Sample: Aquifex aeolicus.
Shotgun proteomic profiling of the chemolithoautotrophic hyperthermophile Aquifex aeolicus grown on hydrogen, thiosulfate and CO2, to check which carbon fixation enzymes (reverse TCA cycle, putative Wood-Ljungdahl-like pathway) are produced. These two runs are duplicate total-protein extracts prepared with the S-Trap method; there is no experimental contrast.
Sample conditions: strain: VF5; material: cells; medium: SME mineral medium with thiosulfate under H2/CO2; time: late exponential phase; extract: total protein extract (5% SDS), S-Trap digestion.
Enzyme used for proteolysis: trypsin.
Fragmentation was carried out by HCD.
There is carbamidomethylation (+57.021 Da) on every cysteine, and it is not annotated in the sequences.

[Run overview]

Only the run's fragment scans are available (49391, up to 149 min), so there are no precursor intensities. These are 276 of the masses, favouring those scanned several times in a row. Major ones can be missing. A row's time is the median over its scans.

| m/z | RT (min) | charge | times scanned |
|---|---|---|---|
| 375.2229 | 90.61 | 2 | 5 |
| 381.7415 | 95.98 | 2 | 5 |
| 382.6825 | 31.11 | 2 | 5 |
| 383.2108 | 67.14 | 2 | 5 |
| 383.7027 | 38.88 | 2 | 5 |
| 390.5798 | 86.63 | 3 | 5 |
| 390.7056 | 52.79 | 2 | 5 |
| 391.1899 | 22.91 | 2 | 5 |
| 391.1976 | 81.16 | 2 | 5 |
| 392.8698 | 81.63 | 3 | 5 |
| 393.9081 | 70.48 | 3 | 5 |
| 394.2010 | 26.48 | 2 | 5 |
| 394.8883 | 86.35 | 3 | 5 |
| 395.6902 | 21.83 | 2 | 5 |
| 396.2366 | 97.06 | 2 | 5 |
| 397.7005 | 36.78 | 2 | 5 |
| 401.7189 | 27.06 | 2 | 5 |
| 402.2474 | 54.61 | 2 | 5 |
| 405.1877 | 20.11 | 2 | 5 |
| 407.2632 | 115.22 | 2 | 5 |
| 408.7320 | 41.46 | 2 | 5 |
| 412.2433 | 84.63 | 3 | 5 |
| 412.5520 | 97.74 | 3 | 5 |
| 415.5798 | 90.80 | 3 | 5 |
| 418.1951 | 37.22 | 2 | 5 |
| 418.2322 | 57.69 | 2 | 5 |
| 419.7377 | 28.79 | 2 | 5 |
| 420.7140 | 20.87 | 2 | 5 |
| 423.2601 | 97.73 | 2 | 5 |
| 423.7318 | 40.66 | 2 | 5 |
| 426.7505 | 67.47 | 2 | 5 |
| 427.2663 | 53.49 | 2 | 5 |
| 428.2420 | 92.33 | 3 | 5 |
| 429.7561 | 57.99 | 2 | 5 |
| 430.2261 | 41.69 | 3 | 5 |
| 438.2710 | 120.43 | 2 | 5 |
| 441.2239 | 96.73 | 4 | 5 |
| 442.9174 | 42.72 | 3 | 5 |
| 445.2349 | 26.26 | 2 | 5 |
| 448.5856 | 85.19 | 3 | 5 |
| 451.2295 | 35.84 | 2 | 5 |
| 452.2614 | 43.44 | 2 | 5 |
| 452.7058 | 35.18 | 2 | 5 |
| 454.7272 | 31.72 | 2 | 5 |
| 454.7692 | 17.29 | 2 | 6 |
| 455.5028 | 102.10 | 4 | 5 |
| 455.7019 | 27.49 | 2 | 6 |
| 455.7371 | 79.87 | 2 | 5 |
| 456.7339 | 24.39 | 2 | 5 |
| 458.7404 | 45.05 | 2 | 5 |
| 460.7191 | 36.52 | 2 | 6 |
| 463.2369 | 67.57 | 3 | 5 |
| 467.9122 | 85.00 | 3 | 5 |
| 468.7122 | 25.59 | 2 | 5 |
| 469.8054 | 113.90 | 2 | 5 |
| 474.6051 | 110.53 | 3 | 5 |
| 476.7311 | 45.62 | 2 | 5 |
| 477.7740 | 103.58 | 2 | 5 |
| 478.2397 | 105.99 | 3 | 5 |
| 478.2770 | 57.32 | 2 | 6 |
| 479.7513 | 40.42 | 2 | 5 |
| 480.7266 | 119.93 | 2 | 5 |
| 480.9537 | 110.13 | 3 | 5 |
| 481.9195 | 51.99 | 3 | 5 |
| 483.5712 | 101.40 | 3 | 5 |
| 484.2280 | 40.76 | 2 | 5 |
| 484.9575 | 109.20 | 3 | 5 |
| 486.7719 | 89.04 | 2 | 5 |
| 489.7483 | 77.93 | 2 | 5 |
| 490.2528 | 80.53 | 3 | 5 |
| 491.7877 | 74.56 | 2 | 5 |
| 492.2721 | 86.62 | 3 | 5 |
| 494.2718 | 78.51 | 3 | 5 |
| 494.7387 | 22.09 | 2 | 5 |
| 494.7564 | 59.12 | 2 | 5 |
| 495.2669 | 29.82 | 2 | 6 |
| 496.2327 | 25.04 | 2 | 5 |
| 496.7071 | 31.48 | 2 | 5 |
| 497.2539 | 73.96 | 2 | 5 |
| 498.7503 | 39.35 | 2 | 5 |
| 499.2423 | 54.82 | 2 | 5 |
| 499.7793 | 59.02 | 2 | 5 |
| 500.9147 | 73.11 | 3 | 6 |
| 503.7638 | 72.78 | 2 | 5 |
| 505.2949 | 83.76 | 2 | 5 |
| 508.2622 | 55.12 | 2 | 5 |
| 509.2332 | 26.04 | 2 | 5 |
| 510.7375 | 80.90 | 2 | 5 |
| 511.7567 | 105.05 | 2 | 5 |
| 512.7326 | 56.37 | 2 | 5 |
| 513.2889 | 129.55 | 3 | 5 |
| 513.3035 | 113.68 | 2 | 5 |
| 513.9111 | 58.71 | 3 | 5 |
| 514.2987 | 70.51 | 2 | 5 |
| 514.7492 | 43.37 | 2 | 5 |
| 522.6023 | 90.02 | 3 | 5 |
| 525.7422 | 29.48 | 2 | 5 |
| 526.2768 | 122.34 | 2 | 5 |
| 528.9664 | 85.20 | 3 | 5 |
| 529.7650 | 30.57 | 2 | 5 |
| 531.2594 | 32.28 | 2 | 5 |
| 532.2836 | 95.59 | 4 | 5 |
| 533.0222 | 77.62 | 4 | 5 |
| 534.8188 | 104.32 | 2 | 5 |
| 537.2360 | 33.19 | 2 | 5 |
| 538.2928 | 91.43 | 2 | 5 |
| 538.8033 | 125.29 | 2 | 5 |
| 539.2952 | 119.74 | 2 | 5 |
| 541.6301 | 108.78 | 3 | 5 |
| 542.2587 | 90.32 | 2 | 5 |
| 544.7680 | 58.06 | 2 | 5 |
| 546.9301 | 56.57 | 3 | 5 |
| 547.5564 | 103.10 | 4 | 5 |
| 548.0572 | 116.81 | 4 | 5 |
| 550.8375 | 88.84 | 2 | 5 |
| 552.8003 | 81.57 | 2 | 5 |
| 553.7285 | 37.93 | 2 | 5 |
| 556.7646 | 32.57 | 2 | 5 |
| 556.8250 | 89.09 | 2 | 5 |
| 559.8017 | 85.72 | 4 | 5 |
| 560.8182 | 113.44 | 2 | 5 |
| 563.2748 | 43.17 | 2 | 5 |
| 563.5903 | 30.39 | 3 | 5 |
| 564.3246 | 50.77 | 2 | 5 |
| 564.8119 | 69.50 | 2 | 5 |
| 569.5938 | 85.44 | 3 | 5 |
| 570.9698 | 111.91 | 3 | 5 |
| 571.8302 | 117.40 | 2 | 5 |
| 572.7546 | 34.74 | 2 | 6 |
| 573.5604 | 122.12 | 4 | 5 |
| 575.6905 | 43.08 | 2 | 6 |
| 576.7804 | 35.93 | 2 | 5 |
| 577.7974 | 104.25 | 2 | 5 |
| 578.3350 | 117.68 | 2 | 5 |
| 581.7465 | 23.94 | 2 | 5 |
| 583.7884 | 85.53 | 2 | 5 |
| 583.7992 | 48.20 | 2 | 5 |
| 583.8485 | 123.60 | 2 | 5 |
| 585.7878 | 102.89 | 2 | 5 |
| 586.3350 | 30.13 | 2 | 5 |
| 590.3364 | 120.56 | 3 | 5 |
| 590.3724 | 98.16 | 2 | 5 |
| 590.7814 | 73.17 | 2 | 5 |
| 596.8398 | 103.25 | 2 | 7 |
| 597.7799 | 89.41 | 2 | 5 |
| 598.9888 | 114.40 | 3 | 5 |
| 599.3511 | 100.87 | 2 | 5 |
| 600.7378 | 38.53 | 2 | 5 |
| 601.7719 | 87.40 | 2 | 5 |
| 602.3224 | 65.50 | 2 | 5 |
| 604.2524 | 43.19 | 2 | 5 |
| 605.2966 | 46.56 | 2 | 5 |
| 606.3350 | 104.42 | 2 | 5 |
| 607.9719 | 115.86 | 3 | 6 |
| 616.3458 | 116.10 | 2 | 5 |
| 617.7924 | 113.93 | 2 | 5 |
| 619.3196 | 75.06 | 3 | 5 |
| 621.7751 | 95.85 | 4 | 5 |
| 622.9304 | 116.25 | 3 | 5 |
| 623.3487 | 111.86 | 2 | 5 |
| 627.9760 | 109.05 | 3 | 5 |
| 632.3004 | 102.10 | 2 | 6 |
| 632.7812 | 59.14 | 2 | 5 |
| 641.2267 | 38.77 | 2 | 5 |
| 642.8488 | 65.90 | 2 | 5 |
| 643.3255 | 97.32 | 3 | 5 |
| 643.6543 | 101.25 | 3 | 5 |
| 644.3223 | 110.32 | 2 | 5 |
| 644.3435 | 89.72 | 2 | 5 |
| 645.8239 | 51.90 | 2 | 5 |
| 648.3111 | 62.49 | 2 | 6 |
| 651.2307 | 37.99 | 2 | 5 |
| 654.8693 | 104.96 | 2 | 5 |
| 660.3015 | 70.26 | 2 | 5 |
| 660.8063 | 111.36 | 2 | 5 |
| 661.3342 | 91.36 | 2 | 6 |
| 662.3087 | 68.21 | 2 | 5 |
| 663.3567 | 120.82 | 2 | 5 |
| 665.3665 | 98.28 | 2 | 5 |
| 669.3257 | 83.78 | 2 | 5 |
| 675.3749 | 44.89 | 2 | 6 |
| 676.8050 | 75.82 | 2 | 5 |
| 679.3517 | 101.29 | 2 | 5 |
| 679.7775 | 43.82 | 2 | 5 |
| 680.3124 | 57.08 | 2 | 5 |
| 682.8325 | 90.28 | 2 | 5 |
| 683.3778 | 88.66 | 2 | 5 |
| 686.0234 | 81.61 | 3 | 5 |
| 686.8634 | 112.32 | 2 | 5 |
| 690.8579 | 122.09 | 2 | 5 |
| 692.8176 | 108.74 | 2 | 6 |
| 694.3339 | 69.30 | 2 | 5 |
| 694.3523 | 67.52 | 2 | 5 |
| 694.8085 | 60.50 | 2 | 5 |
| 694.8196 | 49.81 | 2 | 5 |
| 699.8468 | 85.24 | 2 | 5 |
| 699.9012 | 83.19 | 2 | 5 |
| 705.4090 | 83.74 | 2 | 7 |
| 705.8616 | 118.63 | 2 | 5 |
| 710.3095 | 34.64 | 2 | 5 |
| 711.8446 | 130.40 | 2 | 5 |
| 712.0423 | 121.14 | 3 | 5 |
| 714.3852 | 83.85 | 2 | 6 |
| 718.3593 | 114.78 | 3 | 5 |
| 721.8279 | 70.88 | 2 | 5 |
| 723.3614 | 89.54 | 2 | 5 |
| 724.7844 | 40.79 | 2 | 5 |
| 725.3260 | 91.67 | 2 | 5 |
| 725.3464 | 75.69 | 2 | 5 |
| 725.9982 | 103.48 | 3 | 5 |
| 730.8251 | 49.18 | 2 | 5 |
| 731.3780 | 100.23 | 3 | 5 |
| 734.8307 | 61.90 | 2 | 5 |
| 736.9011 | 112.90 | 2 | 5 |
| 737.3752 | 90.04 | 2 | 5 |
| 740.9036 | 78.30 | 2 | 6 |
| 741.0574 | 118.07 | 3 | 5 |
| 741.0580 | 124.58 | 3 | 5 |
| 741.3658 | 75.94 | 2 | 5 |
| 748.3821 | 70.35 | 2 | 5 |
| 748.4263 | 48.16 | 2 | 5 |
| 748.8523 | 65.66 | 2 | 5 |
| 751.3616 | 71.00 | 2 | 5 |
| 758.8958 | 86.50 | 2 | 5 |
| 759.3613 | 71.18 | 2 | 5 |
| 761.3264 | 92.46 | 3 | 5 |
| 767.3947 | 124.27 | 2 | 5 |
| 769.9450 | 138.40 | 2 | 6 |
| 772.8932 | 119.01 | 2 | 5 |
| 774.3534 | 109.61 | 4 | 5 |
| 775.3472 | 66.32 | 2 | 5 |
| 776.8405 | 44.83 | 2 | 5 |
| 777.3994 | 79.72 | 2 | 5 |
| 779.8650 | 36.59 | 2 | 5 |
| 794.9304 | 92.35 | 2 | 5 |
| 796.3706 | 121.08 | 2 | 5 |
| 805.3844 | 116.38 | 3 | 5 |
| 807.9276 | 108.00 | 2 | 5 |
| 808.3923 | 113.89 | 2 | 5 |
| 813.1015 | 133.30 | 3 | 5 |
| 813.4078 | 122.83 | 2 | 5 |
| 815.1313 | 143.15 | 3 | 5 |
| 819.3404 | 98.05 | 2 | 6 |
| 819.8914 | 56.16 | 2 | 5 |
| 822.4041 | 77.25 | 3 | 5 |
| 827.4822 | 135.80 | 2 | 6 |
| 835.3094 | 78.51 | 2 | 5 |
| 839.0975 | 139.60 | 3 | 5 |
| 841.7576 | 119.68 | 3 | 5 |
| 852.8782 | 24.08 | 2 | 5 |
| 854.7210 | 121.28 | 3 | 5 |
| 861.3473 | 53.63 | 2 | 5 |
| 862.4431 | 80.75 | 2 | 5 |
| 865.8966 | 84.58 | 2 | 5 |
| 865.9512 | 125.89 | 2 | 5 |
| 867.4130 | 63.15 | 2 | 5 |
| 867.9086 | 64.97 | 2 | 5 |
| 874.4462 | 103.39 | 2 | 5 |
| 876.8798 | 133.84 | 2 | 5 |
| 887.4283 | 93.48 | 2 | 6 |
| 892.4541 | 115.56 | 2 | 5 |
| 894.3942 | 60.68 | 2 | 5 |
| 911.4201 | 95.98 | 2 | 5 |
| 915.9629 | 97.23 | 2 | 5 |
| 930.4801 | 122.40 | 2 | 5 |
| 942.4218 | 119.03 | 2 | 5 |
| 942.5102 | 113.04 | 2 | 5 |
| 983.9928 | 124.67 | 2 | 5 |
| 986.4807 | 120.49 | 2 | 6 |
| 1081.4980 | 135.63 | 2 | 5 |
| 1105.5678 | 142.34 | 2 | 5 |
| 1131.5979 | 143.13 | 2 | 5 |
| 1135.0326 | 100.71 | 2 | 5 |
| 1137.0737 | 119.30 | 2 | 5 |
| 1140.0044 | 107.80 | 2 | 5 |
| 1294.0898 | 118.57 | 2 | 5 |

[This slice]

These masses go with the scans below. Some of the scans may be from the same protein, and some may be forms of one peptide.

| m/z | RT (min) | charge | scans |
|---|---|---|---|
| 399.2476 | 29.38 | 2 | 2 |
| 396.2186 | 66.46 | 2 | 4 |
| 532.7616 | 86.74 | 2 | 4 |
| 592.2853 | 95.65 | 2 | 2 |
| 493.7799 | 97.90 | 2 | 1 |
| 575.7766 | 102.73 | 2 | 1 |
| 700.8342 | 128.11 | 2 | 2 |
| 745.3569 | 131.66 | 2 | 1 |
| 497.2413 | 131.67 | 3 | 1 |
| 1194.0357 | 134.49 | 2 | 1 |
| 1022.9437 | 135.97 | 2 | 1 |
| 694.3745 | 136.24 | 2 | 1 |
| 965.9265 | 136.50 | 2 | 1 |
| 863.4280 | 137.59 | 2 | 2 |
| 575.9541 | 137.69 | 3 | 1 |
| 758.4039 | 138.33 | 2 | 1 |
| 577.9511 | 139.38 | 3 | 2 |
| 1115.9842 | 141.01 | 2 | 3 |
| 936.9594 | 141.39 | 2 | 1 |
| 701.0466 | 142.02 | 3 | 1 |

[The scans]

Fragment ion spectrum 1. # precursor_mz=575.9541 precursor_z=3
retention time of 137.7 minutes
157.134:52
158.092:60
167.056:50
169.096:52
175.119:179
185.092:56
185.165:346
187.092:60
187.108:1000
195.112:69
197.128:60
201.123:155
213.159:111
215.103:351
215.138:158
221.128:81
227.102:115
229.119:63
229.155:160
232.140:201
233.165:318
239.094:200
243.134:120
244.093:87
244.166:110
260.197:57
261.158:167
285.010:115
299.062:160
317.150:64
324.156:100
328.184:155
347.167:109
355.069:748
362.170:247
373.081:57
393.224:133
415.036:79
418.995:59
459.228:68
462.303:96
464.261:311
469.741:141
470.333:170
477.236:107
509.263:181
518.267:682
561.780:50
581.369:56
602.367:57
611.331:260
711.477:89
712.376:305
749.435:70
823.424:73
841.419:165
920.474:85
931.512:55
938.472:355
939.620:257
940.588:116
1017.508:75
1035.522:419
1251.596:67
Call: DVFITDPPETFAAFR, probability 0.99
Protein: N(4)-bis(aminopropyl)spermidine synthase (bpsA, O67635)
Identified fragments:
m/z 158.092: y1-17
m/z 175.119: y1
m/z 187.108: a2
m/z 195.112: internal PP
m/z 197.128: internal IT-18
m/z 215.103: b2
m/z 215.138: internal IT
m/z 227.102: internal PE
m/z 233.165: internal FI-28
m/z 261.158: internal FI
m/z 324.156: internal PPE
m/z 362.170: b3
m/z 393.224: y3
m/z 464.261: y4
m/z 469.741: y8(2+)
m/z 477.236: internal FITD
m/z 509.263: y9-18(2+)
m/z 518.267: y9(2+)
m/z 611.331: y5
m/z 712.376: y6
m/z 841.419: y7
m/z 938.472: y8
m/z 1017.508: y9-18
m/z 1035.522: y9
m/z 1251.596: y11

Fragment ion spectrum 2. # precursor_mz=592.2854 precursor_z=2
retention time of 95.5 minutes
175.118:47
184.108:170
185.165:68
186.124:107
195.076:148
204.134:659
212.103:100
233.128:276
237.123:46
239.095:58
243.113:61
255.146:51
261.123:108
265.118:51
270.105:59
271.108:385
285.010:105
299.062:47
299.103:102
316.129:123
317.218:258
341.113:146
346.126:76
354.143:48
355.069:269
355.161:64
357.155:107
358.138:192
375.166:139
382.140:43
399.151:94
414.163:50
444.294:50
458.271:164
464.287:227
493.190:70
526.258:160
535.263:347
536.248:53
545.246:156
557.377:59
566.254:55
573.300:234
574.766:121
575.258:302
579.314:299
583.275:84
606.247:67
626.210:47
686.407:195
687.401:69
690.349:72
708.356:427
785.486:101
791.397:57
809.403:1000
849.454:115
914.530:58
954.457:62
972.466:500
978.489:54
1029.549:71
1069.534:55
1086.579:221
Call: NPYTEDFLGK, probability 0.99
Protein: N(4)-bis(aminopropyl)spermidine synthase (bpsA, O67635)
Identified fragments:
m/z 184.108: a2
m/z 186.124: y2-18
m/z 195.076: b2-17
m/z 204.134: y2
m/z 212.103: b2
m/z 233.128: internal PY-28
m/z 237.123: internal YT-28
m/z 261.123: internal PY
m/z 265.118: internal YT
m/z 317.218: y3
m/z 346.126: internal TED
m/z 357.155: b3-18
m/z 358.138: b3-17
m/z 375.166: b3
m/z 464.287: y4
m/z 493.190: internal TEDF
m/z 526.258: y9-18(2+)
m/z 535.263: y9(2+)
m/z 579.314: y5
m/z 583.275: precursor-18(2+)
m/z 690.349: y6-18
m/z 708.356: y6
m/z 791.397: y7-18
m/z 809.403: y7
m/z 954.457: y8-18
m/z 972.466: y8
Probably mixed in: LVKPEQVEYIDVSPR/3 at m/z 591.32, with y1 175.118, y4 458.271, y5 573.300, y8 978.489, b9 1086.579

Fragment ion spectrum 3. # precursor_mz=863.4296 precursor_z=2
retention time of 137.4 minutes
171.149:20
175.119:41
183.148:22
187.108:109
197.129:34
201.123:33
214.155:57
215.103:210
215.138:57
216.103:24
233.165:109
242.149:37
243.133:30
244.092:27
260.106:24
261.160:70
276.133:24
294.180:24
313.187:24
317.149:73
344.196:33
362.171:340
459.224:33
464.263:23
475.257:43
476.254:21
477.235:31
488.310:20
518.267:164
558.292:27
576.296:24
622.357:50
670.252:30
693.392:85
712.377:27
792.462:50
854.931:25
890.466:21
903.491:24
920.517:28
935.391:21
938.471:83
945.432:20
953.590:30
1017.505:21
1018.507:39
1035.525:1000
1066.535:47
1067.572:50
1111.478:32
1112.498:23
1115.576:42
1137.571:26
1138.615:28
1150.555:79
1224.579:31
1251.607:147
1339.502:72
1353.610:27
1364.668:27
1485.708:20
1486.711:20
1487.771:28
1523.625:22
The same neutral mass as scan 1, at another charge and at about the same time. Recurring here: scan 1's b3, y1, y4, y6, y8, y9, y9(2+) and y11.
Call: DVFITDPPETFAAFR, probability 0.99
Protein: N(4)-bis(aminopropyl)spermidine synthase (bpsA, O67635)
Identified fragments:
m/z 175.119: y1
m/z 187.108: a2
m/z 197.129: internal IT-18
m/z 215.103: b2
m/z 215.138: internal IT
m/z 233.165: internal FI-28
m/z 261.160: internal FI
m/z 362.171: b3
m/z 464.263: y4
m/z 475.257: b4
m/z 477.235: internal FITD
m/z 518.267: y9(2+)
m/z 558.292: b5-18
m/z 712.377: y6
m/z 938.471: y8
m/z 1017.505: y9-18
m/z 1018.507: y9-17
m/z 1035.525: y9
m/z 1150.555: y10
m/z 1251.607: y11

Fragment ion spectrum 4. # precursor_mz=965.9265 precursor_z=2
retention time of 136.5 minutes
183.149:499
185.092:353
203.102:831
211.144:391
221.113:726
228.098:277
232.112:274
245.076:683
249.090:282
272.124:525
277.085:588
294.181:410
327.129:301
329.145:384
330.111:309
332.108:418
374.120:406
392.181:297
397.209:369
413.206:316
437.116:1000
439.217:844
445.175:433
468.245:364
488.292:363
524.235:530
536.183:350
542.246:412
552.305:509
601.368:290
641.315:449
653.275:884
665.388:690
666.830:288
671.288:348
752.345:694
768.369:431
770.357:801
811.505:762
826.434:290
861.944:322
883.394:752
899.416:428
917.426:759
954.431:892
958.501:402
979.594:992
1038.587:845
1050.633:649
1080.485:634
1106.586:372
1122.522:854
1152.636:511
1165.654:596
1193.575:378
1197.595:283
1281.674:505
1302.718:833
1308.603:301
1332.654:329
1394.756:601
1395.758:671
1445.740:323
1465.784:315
Call: EPISDEVFYLDEEGSTT, probability 0.99
Protein: N(4)-bis(aminopropyl)spermidine synthase (bpsA, O67635)
Identified fragments:
m/z 203.102: y2-18
m/z 221.113: y2
m/z 332.108: internal SDE
m/z 374.120: internal DEE
m/z 392.181: internal YLD
m/z 413.206: internal PISD
m/z 524.235: b5-18
m/z 542.246: b5
m/z 641.315: internal PISDEV
m/z 653.275: b6-18
m/z 671.288: b6
m/z 752.345: b7-18
m/z 770.357: b7
m/z 899.416: b8-18
m/z 917.426: b8
m/z 1080.485: b9
m/z 1193.575: b10
m/z 1308.603: b11

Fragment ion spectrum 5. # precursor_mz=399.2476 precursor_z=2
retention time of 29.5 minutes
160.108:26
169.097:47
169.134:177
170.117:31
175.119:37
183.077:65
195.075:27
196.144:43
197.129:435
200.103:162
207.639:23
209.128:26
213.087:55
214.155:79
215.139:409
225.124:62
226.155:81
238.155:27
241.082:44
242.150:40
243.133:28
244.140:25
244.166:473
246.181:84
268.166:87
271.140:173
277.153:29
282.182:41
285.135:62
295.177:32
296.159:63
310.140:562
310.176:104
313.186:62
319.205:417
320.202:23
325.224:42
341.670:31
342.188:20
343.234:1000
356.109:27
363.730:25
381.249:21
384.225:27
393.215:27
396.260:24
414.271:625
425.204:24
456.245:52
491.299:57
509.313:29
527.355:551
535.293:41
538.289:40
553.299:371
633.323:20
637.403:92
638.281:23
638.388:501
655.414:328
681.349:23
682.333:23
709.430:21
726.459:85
Call: AAQIAPVK, probability 0.99
Protein: N(4)-bis(aminopropyl)spermidine synthase (bpsA, O67635)
Identified fragments:
m/z 169.097: internal AP
m/z 169.134: internal PV-28
m/z 197.129: internal PV
m/z 200.103: internal AQ
m/z 207.639: y4(2+)
m/z 214.155: internal QI-28
m/z 242.150: internal QI
m/z 246.181: y2
m/z 268.166: internal APV
m/z 271.140: b3
m/z 282.182: internal IAP
m/z 313.186: internal AQI
m/z 325.224: y3-18
m/z 343.234: y3
m/z 363.730: y7(2+)
m/z 381.249: internal IAPV
m/z 384.225: b4
m/z 396.260: y4-18
m/z 414.271: y4
m/z 527.355: y5
m/z 535.293: b6-17
m/z 638.388: y6-17
m/z 655.414: y6
m/z 709.430: y7-17

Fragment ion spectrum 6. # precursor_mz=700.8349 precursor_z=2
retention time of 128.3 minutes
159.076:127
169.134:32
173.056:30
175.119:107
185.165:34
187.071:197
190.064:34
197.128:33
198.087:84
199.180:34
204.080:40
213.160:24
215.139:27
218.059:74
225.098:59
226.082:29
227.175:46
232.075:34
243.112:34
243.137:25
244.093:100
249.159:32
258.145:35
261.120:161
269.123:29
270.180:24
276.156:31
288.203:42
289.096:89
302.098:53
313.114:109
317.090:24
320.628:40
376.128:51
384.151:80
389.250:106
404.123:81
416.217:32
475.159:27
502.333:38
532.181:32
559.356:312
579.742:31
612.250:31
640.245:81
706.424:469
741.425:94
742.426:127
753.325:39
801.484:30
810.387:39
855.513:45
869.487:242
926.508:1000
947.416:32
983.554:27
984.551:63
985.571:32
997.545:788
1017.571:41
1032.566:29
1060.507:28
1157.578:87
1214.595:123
Call: DAGCAGYFGLTLR, probability 0.99
Protein: N(4)-bis(aminopropyl)spermidine synthase (bpsA, O67635)
Identified fragments:
m/z 159.076: a2
m/z 175.119: y1
m/z 187.071: b2
m/z 190.064: internal GC-28
m/z 197.128: internal LT-18
m/z 204.080: internal CA-28
m/z 215.139: internal LT
m/z 218.059: internal GC
m/z 226.082: b3-18
m/z 232.075: internal CA
m/z 244.093: b3
m/z 288.203: y2
m/z 289.096: internal AGC
m/z 376.128: a4
m/z 389.250: y3
m/z 404.123: b4
m/z 475.159: b5
m/z 502.333: y4
m/z 532.181: b6
m/z 559.356: y5
m/z 706.424: y6
m/z 869.487: y7
m/z 926.508: y8
m/z 997.545: y9
m/z 1157.578: y10
m/z 1214.595: y11

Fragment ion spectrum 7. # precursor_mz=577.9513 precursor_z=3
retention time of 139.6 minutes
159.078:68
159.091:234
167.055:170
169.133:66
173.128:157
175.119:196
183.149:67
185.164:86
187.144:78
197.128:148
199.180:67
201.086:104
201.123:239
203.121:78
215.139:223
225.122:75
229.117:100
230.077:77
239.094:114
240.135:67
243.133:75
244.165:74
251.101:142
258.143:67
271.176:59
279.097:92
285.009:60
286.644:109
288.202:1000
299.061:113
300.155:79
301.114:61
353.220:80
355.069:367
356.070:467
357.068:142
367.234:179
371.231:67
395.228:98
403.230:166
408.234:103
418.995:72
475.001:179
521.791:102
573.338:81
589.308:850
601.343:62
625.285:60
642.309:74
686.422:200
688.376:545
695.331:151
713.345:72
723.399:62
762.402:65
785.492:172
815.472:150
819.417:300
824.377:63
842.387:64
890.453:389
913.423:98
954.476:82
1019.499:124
Call: ELGIDNAEAMVWDLR, probability 0.99
Protein: N(4)-bis(aminopropyl)spermidine synthase (bpsA, O67635)
Identified fragments:
m/z 159.091: immonium W
m/z 175.119: y1
m/z 201.086: internal AE
m/z 201.123: internal ID-28
m/z 215.139: a2
m/z 225.122: b2-18
m/z 229.117: internal ID
m/z 230.077: internal DN
m/z 243.133: b2
m/z 271.176: y2-17
m/z 286.644: y4-17(2+)
m/z 288.202: y2
m/z 300.155: b3
m/z 301.114: internal DNA
m/z 395.228: b4-18
m/z 403.230: y3
m/z 589.308: y4
m/z 625.285: b6-17
m/z 642.309: b6
m/z 688.376: y5
m/z 695.331: b7-18
m/z 713.345: b7
m/z 819.417: y6
m/z 824.377: b8-18
m/z 842.387: b8
m/z 890.453: y7
m/z 913.423: b9
m/z 1019.499: y8

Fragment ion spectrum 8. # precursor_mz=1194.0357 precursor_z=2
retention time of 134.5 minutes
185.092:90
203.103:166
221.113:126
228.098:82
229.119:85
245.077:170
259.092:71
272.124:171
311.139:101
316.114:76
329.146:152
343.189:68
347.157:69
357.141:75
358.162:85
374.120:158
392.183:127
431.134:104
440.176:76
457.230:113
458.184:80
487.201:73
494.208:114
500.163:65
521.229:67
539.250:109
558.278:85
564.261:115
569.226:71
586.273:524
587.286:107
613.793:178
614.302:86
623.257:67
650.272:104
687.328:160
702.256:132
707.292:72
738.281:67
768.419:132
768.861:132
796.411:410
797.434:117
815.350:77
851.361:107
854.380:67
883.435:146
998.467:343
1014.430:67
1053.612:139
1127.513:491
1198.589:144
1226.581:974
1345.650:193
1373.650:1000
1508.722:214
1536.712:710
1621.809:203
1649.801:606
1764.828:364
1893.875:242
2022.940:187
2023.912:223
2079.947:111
Relative to scan 4, the neutral mass is about 456.22 Da heavier. The peaks in common include scan 4's y2. Shifted by that mass: that scan's b5 to 998.467 (b8 here), b6 to 1127.513 (b9 here), b7 to 1226.581 (b10 here), b8 to 1373.650 (b11 here), b9 to 1536.712 (b12 here).
Call: RWNEPISDEVFYLDEEGSTT, probability 0.99
Protein: N(4)-bis(aminopropyl)spermidine synthase (bpsA, O67635)
Identified fragments:
m/z 203.103: y2-18
m/z 221.113: y2
m/z 229.119: internal EV
m/z 245.077: internal DE
m/z 259.092: internal EE
m/z 311.139: internal FY
m/z 316.114: internal EEG
m/z 343.189: b2
m/z 347.157: y4-18
m/z 358.162: internal LDE
m/z 374.120: internal DEE
m/z 392.183: internal YLD
m/z 457.230: b3
m/z 487.201: internal LDEE
m/z 494.208: y5
m/z 539.250: internal EVFY
m/z 558.278: a4
m/z 586.273: b4
m/z 613.793: b10(2+)
m/z 623.257: y6
m/z 687.328: b11(2+)
m/z 738.281: y7
m/z 768.419: a6
m/z 768.861: b12(2+)
m/z 796.411: b6
m/z 851.361: y8
m/z 883.435: b7
m/z 998.467: b8
m/z 1014.430: y9
m/z 1127.513: b9
m/z 1198.589: a10
m/z 1226.581: b10
m/z 1345.650: a11
m/z 1373.650: b11
m/z 1508.722: a12
m/z 1536.712: b12
m/z 1621.809: a13
m/z 1649.801: b13
m/z 1764.828: b14
m/z 1893.875: b15
m/z 2079.947: b17

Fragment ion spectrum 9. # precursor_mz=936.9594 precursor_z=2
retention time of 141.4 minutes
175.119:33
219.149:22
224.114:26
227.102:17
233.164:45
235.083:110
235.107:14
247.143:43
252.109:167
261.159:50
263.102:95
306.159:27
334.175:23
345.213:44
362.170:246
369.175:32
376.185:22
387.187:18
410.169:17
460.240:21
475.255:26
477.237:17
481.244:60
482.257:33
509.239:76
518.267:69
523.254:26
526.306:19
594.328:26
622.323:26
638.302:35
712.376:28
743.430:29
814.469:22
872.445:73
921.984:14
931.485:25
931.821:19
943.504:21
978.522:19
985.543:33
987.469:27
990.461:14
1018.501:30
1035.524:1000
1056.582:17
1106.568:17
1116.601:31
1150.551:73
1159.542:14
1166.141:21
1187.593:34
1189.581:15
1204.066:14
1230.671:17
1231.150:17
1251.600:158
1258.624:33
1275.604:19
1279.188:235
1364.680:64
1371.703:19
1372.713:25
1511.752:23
Relative to scan 3, the neutral mass is about 147.06 Da heavier. Shared peaks include that scan's y1, y6, y9, y9(2+), y10 and y11. Shifted by that mass: that scan's b2 to 362.170 (b3 here), b3 to 509.239 (b4 here), b4 to 622.323 (b5 here).
Call: FDVFITDPPETFAAFR, probability 0.99
Protein: N(4)-bis(aminopropyl)spermidine synthase (bpsA, O67635)
Identified fragments:
m/z 175.119: y1
m/z 219.149: internal VF-28
m/z 227.102: internal PE
m/z 233.164: internal FI-28
m/z 235.107: a2
m/z 247.143: internal VF
m/z 261.159: internal FI
m/z 263.102: b2
m/z 334.175: a3
m/z 362.170: b3
m/z 475.255: internal DVFI
m/z 477.237: internal FITD
m/z 481.244: a4
m/z 509.239: b4
m/z 518.267: y9(2+)
m/z 594.328: a5
m/z 622.323: b5
m/z 712.376: y6
m/z 1018.501: y9-17
m/z 1035.524: y9
m/z 1150.551: y10
m/z 1251.600: y11
m/z 1364.680: y12
m/z 1511.752: y13

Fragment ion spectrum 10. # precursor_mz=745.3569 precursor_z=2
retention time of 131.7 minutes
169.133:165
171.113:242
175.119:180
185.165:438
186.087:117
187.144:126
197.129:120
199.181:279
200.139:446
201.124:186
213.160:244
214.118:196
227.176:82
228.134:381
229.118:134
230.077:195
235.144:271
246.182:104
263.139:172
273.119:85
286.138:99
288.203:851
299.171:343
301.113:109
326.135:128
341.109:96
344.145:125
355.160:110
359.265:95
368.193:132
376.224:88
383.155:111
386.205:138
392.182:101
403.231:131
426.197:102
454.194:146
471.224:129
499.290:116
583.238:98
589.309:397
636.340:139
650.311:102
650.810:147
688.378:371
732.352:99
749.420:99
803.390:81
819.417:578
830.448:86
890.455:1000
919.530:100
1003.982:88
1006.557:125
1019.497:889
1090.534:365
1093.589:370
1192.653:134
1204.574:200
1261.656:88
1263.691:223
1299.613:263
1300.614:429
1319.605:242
Relative to scan 7, the neutral mass is about 242.13 Da lighter. Shared peaks include scan 7's y1, y2, y3, y4, y5, y6, y7 and y8. Shifted by that mass: scan 7's b7 to 471.224 (b5 here).
Call: GIDNAEAMVWDLR, probability 0.99
Protein: N(4)-bis(aminopropyl)spermidine synthase (bpsA, O67635)
Identified fragments:
m/z 171.113: b2
m/z 175.119: y1
m/z 186.087: internal NA
m/z 201.124: internal ID-28
m/z 229.118: internal ID
m/z 230.077: internal DN
m/z 286.138: b3
m/z 288.203: y2
m/z 301.113: internal DNA
m/z 383.155: b4-17
m/z 386.205: y3-17
m/z 403.231: y3
m/z 454.194: b5-17
m/z 471.224: b5
m/z 583.238: b6-17
m/z 589.309: y4
m/z 688.378: y5
m/z 819.417: y6
m/z 890.455: y7
m/z 1019.497: y8
m/z 1090.534: y9
m/z 1204.574: y10
m/z 1319.605: y11

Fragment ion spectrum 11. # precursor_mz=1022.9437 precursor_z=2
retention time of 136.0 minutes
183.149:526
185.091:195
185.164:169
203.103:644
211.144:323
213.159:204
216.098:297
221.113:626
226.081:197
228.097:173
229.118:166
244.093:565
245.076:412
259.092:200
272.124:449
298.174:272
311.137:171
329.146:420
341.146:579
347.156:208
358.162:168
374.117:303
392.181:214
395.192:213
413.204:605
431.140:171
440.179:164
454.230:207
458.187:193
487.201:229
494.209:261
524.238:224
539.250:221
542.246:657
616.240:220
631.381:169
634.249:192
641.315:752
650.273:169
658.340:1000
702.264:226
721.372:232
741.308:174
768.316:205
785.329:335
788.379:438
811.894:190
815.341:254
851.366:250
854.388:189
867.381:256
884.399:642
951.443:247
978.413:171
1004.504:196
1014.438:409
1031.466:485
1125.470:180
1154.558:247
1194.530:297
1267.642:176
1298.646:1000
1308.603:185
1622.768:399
Compared with scan 4, this peptide measures about 114.03 Da heavier. Shared peaks include that scan's y2. Moved by the same mass: that scan's b6 to 785.329 (b7 here), b7 to 884.399 (b8 here), b8 to 1031.466 (b9 here), b9 to 1194.530 (b10 here).
Call: NEPISDEVFYLDEEGSTT, probability 0.99
Protein: N(4)-bis(aminopropyl)spermidine synthase (bpsA, O67635)
Identified fragments:
m/z 203.103: y2-18
m/z 216.098: a2
m/z 221.113: y2
m/z 226.081: b2-18
m/z 244.093: b2
m/z 298.174: internal PIS
m/z 341.146: b3
m/z 347.156: y4-18
m/z 358.162: internal LDE
m/z 374.117: internal DEE
m/z 392.181: internal YLD
m/z 413.204: internal PISD
m/z 431.140: internal DEEG
m/z 454.230: b4
m/z 487.201: internal LDEE
m/z 494.209: y5
m/z 524.238: b5-17
m/z 539.250: internal EVFY
m/z 542.246: internal PISDE
m/z 641.315: internal PISDEV
m/z 785.329: b7
m/z 851.366: y8
m/z 867.381: b8-17
m/z 884.399: b8
m/z 1031.466: b9
m/z 1194.530: b10

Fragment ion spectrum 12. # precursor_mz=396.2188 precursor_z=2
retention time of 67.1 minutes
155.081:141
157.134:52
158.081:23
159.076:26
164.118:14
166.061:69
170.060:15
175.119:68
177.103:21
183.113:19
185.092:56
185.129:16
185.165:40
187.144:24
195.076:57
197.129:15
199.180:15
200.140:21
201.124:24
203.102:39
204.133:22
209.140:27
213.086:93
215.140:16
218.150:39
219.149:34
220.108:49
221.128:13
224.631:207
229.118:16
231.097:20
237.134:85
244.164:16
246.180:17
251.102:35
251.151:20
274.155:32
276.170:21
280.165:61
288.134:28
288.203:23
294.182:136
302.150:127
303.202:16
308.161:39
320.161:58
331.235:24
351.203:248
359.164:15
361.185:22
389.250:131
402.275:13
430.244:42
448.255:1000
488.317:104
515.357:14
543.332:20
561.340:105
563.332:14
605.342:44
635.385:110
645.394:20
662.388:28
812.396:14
Call: ETLPGFK, probability 0.99
Protein: N(4)-bis(aminopropyl)spermidine synthase (bpsA, O67635)
Identified fragments:
m/z 155.081: internal PG
m/z 187.144: internal TL-28
m/z 197.129: internal TL-18
m/z 203.102: a2
m/z 213.086: b2-18
m/z 215.140: internal TL
m/z 224.631: y4(2+)
m/z 231.097: b2
m/z 276.170: y2-18
m/z 294.182: y2
m/z 302.150: internal PGF
m/z 351.203: y3
m/z 430.244: y4-18
m/z 448.255: y4
m/z 561.340: y5
m/z 662.388: y6

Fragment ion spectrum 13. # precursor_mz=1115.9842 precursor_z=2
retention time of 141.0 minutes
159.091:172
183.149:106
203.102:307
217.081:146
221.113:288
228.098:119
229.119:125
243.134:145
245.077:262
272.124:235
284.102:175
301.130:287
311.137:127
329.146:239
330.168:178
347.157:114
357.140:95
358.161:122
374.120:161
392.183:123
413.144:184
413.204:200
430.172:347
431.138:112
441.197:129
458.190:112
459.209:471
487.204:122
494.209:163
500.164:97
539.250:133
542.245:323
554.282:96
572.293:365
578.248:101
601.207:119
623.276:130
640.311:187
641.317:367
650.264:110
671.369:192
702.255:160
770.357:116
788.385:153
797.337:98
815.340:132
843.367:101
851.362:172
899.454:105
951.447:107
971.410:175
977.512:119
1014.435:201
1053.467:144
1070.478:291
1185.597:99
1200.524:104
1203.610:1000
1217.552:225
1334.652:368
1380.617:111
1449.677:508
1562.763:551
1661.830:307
Against scan 8, this peptide measures about 156.10 Da lighter. Recurring here: scan 8's y2, y5, y8 and y9. Shifted by that mass: that scan's b3 to 301.130 (b2 here), b4 to 430.172 (b3 here), b6 to 640.311 (b5 here), b9 to 971.410 (b8 here), b10 to 1070.478 (b9 here).
Call: WNEPISDEVFYLDEEGSTT, probability 0.99
Protein: N(4)-bis(aminopropyl)spermidine synthase (bpsA, O67635)
Identified fragments:
m/z 159.091: immonium W
m/z 203.102: y2-18
m/z 221.113: y2
m/z 284.102: b2-17
m/z 301.130: b2
m/z 347.157: y4-18
m/z 358.161: internal LDE
m/z 374.120: internal DEE
m/z 392.183: internal YLD
m/z 413.144: b3-17
m/z 413.204: internal PISD
m/z 430.172: b3
m/z 431.138: internal DEEG
m/z 487.204: internal LDEE
m/z 494.209: y5
m/z 539.250: internal EVFY
m/z 542.245: internal PISDE
m/z 623.276: b5-17
m/z 640.311: b5
m/z 641.317: internal PISDEV
m/z 851.362: y8
m/z 971.410: b8
m/z 1014.435: y9
m/z 1070.478: b9
m/z 1200.524: b10-17
m/z 1217.552: b10
m/z 1380.617: b11

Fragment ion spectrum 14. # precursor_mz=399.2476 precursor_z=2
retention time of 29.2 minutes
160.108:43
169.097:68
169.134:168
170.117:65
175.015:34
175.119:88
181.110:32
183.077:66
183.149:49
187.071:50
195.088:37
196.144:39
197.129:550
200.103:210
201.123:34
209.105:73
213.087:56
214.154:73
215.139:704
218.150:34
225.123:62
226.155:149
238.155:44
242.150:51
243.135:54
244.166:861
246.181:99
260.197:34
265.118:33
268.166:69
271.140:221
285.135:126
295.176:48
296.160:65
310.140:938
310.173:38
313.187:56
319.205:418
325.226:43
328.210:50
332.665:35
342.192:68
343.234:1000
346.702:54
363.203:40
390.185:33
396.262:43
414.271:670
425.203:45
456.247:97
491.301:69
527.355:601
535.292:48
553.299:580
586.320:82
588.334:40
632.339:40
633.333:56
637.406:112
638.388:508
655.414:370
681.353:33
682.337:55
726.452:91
The same precursor as scan 5 and at about the same time. Shared peaks include that scan's b3, y2, y3, y4, y5 and y6.
Call: AAQIAPVK, probability 0.99
Protein: N(4)-bis(aminopropyl)spermidine synthase (bpsA, O67635)
Identified fragments:
m/z 246.181: y2
m/z 268.166: internal APV
m/z 271.140: b3
m/z 313.187: internal AQI
m/z 325.226: y3-18
m/z 328.210: y6(2+)
m/z 343.234: y3
m/z 396.262: y4-18
m/z 414.271: y4
m/z 527.355: y5
m/z 535.292: b6-17
m/z 638.388: y6-17
m/z 655.414: y6
m/z 726.452: y7

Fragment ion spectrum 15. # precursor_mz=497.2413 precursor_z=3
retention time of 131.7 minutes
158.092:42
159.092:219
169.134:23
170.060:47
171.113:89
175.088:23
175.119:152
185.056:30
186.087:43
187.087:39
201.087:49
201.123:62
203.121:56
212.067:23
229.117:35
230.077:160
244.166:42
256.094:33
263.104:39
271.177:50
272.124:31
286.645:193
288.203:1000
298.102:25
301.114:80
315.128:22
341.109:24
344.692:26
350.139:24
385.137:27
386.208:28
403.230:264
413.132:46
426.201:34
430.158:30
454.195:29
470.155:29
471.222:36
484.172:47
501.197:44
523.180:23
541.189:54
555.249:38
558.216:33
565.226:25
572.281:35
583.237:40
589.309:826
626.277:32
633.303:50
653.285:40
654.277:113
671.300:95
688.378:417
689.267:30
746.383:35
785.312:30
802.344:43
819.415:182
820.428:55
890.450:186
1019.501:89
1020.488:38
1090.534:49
The same neutral mass as scan 10, in a different charge state and at about the same time. Shared peaks include that scan's y2, y3, y4, y5, y6, y7, y8 and y9.
Call: GIDNAEAMVWDLR, probability 0.99
Protein: N(4)-bis(aminopropyl)spermidine synthase (bpsA, O67635)
Identified fragments:
m/z 158.092: y1-17
m/z 159.092: immonium W
m/z 171.113: b2
m/z 175.119: y1
m/z 186.087: internal NA
m/z 201.087: internal AE
m/z 201.123: internal ID-28
m/z 229.117: internal ID
m/z 230.077: internal DN
m/z 271.177: y2-17
m/z 272.124: internal AEA
m/z 286.645: y4-17(2+)
m/z 288.203: y2
m/z 301.114: internal DNA
m/z 315.128: internal NAE
m/z 344.692: y5(2+)
m/z 403.230: y3
m/z 430.158: internal DNAE
m/z 454.195: b5-17
m/z 471.222: b5
m/z 572.281: y4-17
m/z 583.237: b6-17
m/z 589.309: y4
m/z 653.285: b7-18
m/z 654.277: b7-17
m/z 671.300: b7
m/z 688.378: y5
m/z 785.312: b8-17
m/z 802.344: b8
m/z 819.415: y6
m/z 890.450: y7
m/z 1019.501: y8
m/z 1090.534: y9

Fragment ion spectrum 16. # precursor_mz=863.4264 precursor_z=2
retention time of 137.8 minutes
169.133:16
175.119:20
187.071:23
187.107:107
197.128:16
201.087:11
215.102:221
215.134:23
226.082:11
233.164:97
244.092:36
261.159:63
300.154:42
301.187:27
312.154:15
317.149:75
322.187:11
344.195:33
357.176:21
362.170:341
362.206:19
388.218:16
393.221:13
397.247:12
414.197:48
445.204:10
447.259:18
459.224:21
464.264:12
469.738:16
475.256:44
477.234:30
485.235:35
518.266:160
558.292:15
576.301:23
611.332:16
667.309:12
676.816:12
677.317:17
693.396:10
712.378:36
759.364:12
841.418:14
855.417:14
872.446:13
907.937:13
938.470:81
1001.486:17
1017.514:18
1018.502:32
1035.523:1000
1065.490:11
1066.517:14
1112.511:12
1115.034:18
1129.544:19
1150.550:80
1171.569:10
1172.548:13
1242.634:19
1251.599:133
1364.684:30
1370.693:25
Same neutral mass as scan 1, in a different charge state and at about the same time. Recurring here: scan 1's y5, y6, y7, y8, y8(2+), y9, y9(2+) and y11.
Call: DVFITDPPETFAAFR, probability 0.99
Protein: N(4)-bis(aminopropyl)spermidine synthase (bpsA, O67635)
Identified fragments:
m/z 175.119: y1
m/z 187.107: a2
m/z 215.102: b2
m/z 233.164: internal FI-28
m/z 261.159: internal FI
m/z 322.187: y2
m/z 344.195: internal FIT-18
m/z 362.170: b3
m/z 362.206: internal FIT
m/z 393.221: y3
m/z 447.259: a4
m/z 464.264: y4
m/z 469.738: y8(2+)
m/z 475.256: b4
m/z 477.234: internal FITD
m/z 518.266: y9(2+)
m/z 558.292: b5-18
m/z 576.301: b5
m/z 611.332: y5
m/z 712.378: y6
m/z 841.418: y7
m/z 938.470: y8
m/z 1017.514: y9-18
m/z 1018.502: y9-17
m/z 1035.523: y9
m/z 1150.550: y10
m/z 1251.599: y11
m/z 1364.684: y12

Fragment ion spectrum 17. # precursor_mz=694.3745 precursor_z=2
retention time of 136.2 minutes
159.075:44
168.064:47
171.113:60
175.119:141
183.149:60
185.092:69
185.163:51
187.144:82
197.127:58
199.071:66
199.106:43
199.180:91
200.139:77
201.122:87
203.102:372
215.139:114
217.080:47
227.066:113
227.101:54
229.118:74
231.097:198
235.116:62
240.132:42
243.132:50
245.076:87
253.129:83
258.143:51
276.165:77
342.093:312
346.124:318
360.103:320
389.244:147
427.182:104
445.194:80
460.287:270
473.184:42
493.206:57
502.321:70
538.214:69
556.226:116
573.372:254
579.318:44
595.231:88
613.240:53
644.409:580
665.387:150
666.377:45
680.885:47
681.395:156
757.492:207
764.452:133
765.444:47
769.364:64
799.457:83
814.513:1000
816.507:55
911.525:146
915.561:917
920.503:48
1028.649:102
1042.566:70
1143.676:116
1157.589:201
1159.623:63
Call: EDDLTGLAIALTR, probability 0.99
Protein: N(4)-bis(aminopropyl)spermidine synthase (bpsA, O67635)
Identified fragments:
m/z 159.075: internal TG
m/z 171.113: internal GL
m/z 175.119: y1
m/z 187.144: internal LT-28
m/z 197.127: internal LT-18
m/z 201.122: internal DL-28
m/z 215.139: internal LT
m/z 217.080: a2
m/z 227.066: b2-18
m/z 229.118: internal DL
m/z 245.076: b2
m/z 276.165: y2
m/z 342.093: b3-18
m/z 360.103: b3
m/z 445.194: a4
m/z 460.287: y4
m/z 473.184: b4
m/z 556.226: b5-18
m/z 573.372: y5
m/z 613.240: b6-18
m/z 644.409: y6
m/z 757.492: y7
m/z 814.513: y8
m/z 915.561: y9
m/z 1028.649: y10
m/z 1143.676: y11

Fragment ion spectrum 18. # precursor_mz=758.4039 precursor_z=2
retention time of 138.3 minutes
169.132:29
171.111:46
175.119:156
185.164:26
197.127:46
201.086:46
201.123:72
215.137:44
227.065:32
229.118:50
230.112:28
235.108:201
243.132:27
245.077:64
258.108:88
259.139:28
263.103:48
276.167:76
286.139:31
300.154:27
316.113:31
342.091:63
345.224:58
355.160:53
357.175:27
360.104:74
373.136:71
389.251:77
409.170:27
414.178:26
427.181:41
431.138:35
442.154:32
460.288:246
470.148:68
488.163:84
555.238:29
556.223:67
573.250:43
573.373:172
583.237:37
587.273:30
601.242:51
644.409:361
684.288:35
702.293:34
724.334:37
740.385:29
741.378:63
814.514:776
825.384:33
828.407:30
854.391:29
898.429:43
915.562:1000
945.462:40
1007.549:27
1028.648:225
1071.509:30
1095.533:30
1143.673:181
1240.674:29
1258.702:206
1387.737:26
Relative to scan 17, this peptide measures about 128.06 Da heavier. Shared peaks include scan 17's y2, y4, y5, y6, y8, y9, y10 and y11. Shifted by that mass: scan 17's b2 to 373.136 (b4 here), b3 to 488.163 (b5 here), b4 to 601.242 (b6 here).
Call: GAEDDLTGLAIALTR, probability 0.99
Protein: N(4)-bis(aminopropyl)spermidine synthase (bpsA, O67635)
Identified fragments:
m/z 171.111: internal GL
m/z 175.119: y1
m/z 197.127: internal LT-18
m/z 201.086: internal AE
m/z 201.123: internal DL-28
m/z 215.137: internal LT
m/z 227.065: internal ED-18
m/z 229.118: internal DL
m/z 230.112: a3
m/z 245.077: internal ED
m/z 258.108: b3
m/z 259.139: y2-17
m/z 276.167: y2
m/z 316.113: internal AED
m/z 342.091: internal EDD-18
m/z 360.104: internal EDD
m/z 373.136: b4
m/z 389.251: y3
m/z 431.138: internal AEDD
m/z 460.288: y4
m/z 470.148: b5-18
m/z 488.163: b5
m/z 573.250: a6
m/z 573.373: y5
m/z 583.237: b6-18
m/z 601.242: b6
m/z 644.409: y6
m/z 684.288: b7-18
m/z 702.293: b7
m/z 814.514: y8
m/z 854.391: b9-18
m/z 915.562: y9
m/z 1028.648: y10
m/z 1143.673: y11
m/z 1258.702: y12
m/z 1387.737: y13

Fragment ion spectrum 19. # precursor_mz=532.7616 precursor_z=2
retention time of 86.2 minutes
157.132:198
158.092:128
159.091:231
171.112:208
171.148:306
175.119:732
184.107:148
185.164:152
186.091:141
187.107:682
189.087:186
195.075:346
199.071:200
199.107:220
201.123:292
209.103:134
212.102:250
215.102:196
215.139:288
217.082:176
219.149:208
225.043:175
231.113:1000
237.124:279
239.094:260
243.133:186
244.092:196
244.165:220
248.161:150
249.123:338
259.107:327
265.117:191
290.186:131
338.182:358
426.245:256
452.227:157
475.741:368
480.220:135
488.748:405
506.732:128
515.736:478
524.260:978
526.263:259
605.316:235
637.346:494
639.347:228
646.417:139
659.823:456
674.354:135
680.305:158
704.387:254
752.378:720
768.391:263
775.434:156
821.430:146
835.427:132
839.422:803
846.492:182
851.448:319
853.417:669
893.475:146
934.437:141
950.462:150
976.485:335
Call: NPTDIWYR, probability 0.99
Protein: N(4)-bis(aminopropyl)spermidine synthase (bpsA, O67635)
Identified fragments:
m/z 158.092: y1-17
m/z 159.091: immonium W
m/z 175.119: y1
m/z 184.107: a2
m/z 195.075: b2-17
m/z 212.102: b2
m/z 338.182: y2
m/z 475.741: y7(2+)
m/z 524.260: y3
m/z 637.346: y4
m/z 752.378: y5
m/z 853.417: y6
m/z 950.462: y7
Probably mixed in: EFGGEVHAEISYTR/3 at m/z 532.25, with y4 526.263, y5 639.347, y6 768.391, y7 839.422, y8 976.485

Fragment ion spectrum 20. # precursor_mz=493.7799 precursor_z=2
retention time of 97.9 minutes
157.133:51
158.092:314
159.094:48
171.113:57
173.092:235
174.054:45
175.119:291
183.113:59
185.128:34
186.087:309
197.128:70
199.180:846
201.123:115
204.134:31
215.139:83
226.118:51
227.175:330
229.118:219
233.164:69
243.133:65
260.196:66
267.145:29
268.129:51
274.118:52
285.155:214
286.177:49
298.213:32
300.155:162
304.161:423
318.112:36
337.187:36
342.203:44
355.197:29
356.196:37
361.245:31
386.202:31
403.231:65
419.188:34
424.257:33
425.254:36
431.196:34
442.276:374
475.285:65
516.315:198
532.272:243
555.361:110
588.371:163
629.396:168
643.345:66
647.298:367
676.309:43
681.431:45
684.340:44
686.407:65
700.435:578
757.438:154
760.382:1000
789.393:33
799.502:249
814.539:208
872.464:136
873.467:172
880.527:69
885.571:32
Call: LIIDIDER, probability 0.99
Protein: N(4)-bis(aminopropyl)spermidine synthase (bpsA, O67635)
Identified fragments:
m/z 158.092: y1-17
m/z 159.094: y1-17 M+1
m/z 175.119: y1
m/z 199.180: a2
m/z 201.123: internal ID-28
m/z 227.175: b2
m/z 229.118: internal ID
m/z 304.161: y2
m/z 342.203: internal IID
m/z 419.188: y3
m/z 532.272: y4
m/z 647.298: y5
m/z 760.382: y6
m/z 873.467: y7

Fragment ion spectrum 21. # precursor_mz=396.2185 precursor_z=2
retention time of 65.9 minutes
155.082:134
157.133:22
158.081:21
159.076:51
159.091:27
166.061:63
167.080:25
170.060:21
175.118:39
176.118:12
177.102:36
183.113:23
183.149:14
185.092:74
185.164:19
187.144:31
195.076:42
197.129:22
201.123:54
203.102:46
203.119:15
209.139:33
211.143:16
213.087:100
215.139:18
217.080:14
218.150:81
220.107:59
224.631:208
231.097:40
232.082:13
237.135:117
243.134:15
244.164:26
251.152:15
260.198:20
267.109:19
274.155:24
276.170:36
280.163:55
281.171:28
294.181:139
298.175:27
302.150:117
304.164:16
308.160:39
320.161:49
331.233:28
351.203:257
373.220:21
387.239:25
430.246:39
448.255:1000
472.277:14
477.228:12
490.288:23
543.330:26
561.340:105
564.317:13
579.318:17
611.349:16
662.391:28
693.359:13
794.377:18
Same precursor as scan 12. The peaks in common include scan 12's b2, y2, y3, y4, y4(2+), y5 and y6.
Call: ETLPGFK, probability 0.98
Protein: N(4)-bis(aminopropyl)spermidine synthase (bpsA, O67635)
Identified fragments:
m/z 155.082: internal PG
m/z 183.149: internal LP-28
m/z 187.144: internal TL-28
m/z 197.129: internal TL-18
m/z 203.102: a2
m/z 211.143: internal LP
m/z 213.087: b2-18
m/z 215.139: internal TL
m/z 224.631: y4(2+)
m/z 231.097: b2
m/z 276.170: y2-18
m/z 281.171: y5(2+)
m/z 294.181: y2
m/z 302.150: internal PGF
m/z 351.203: y3
m/z 430.246: y4-18
m/z 448.255: y4
m/z 561.340: y5
m/z 662.391: y6

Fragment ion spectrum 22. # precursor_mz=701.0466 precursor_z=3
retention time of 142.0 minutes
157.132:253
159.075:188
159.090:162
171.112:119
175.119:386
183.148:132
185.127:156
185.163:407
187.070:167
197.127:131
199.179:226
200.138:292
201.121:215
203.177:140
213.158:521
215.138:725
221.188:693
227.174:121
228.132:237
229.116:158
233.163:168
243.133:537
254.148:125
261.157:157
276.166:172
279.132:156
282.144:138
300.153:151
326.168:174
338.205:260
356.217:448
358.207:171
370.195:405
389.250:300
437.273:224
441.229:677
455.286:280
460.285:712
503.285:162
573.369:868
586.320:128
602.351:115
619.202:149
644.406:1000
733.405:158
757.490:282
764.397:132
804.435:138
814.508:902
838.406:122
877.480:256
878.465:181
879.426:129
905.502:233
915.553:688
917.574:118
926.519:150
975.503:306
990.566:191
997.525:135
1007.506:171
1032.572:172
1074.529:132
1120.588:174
Compared with scan 18, this peptide measures about 585.32 Da heavier. Recurring here: that scan's y1, y2, y3, y4, y5, y6, y8 and y9.
Call: EIIVMGAEDDLTGLAIALTR, probability 0.99
Protein: N(4)-bis(aminopropyl)spermidine synthase (bpsA, O67635)
Identified fragments:
m/z 157.132: internal LA-28
m/z 159.075: internal TG
m/z 171.112: internal GL
m/z 175.119: y1
m/z 185.127: internal LA
m/z 185.163: internal IV-28
m/z 199.179: internal II-28
m/z 201.121: internal DL-28
m/z 213.158: internal IV
m/z 215.138: a2
m/z 227.174: internal II
m/z 229.116: internal DL
m/z 243.133: b2
m/z 276.166: y2
m/z 338.205: b3-18
m/z 356.217: b3
m/z 389.250: y3
m/z 437.273: b4-18
m/z 455.286: b4
m/z 460.285: y4
m/z 573.369: y5
m/z 586.320: b5
m/z 644.406: y6
m/z 757.490: y7
m/z 814.508: y8
m/z 915.553: y9

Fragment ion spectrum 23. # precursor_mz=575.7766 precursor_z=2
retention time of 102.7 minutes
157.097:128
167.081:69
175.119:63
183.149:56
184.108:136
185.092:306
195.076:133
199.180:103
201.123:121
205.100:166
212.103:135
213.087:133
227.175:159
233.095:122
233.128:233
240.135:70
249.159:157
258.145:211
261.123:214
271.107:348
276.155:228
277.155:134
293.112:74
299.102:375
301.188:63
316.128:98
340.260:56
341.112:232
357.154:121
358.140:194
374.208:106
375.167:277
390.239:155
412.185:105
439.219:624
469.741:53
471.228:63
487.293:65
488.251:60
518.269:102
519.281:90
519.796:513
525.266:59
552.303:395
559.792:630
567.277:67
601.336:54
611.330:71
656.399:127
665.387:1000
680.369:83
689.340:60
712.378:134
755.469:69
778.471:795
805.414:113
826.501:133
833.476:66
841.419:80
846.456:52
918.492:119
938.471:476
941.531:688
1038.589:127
Compared with scan 16, this peptide measures about 575.30 Da lighter. Shared peaks include that scan's y1, y5, y6, y7, y8, y8(2+) and y9(2+).
Call: DPPETFAAFR, probability 0.80
Protein: N(4)-bis(aminopropyl)spermidine synthase (bpsA, O67635), if the peptide is right
Identified fragments:
m/z 175.119: y1
m/z 185.092: a2
m/z 195.076: b2-18
m/z 213.087: b2
m/z 469.741: y8(2+)
m/z 518.269: y9(2+)
m/z 611.330: y5
m/z 712.378: y6
m/z 841.419: y7
m/z 938.471: y8

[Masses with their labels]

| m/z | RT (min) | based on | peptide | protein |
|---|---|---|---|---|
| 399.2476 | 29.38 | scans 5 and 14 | AAQIAPVK | bpsA |
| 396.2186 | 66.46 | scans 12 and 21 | ETLPGFK | bpsA |
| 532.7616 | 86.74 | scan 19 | NPTDIWYR | bpsA |
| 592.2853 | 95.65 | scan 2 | NPYTEDFLGK | bpsA |
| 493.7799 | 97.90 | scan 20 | LIIDIDER | bpsA |
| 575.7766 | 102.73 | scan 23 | DPPETFAAFR (uncertain) | bpsA, if the peptide is right |
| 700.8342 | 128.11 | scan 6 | DAGCAGYFGLTLR | bpsA |
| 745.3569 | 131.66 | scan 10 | GIDNAEAMVWDLR | bpsA |
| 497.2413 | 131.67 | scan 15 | GIDNAEAMVWDLR | bpsA |
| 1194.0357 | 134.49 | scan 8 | RWNEPISDEVFYLDEEGSTT | bpsA |
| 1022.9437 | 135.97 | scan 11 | NEPISDEVFYLDEEGSTT | bpsA |
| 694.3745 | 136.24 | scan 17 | EDDLTGLAIALTR | bpsA |
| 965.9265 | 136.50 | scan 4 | EPISDEVFYLDEEGSTT | bpsA |
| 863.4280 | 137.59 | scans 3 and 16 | DVFITDPPETFAAFR | bpsA |
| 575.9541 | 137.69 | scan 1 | DVFITDPPETFAAFR | bpsA |
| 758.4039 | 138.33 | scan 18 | GAEDDLTGLAIALTR | bpsA |
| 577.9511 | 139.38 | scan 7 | ELGIDNAEAMVWDLR | bpsA |
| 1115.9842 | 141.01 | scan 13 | WNEPISDEVFYLDEEGSTT | bpsA |
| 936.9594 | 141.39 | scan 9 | FDVFITDPPETFAAFR | bpsA |
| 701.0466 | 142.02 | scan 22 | EIIVMGAEDDLTGLAIALTR | bpsA |

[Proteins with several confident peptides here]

- Scans 1, 2, 3, 4, 5, 6, 7, 8, 9, 10, 11, 12, 13, 14, 15, 16, 17, 18, 19, 20, 21 and 22: 17 peptides of N(4)-bis(aminopropyl)spermidine synthase (bpsA, O67635). These scans cover residues 156-175, 181-188, 199-239, 251-263, 306-313, 315-322 and 329-355 of its 355 residues. Scan 23 may belong here too.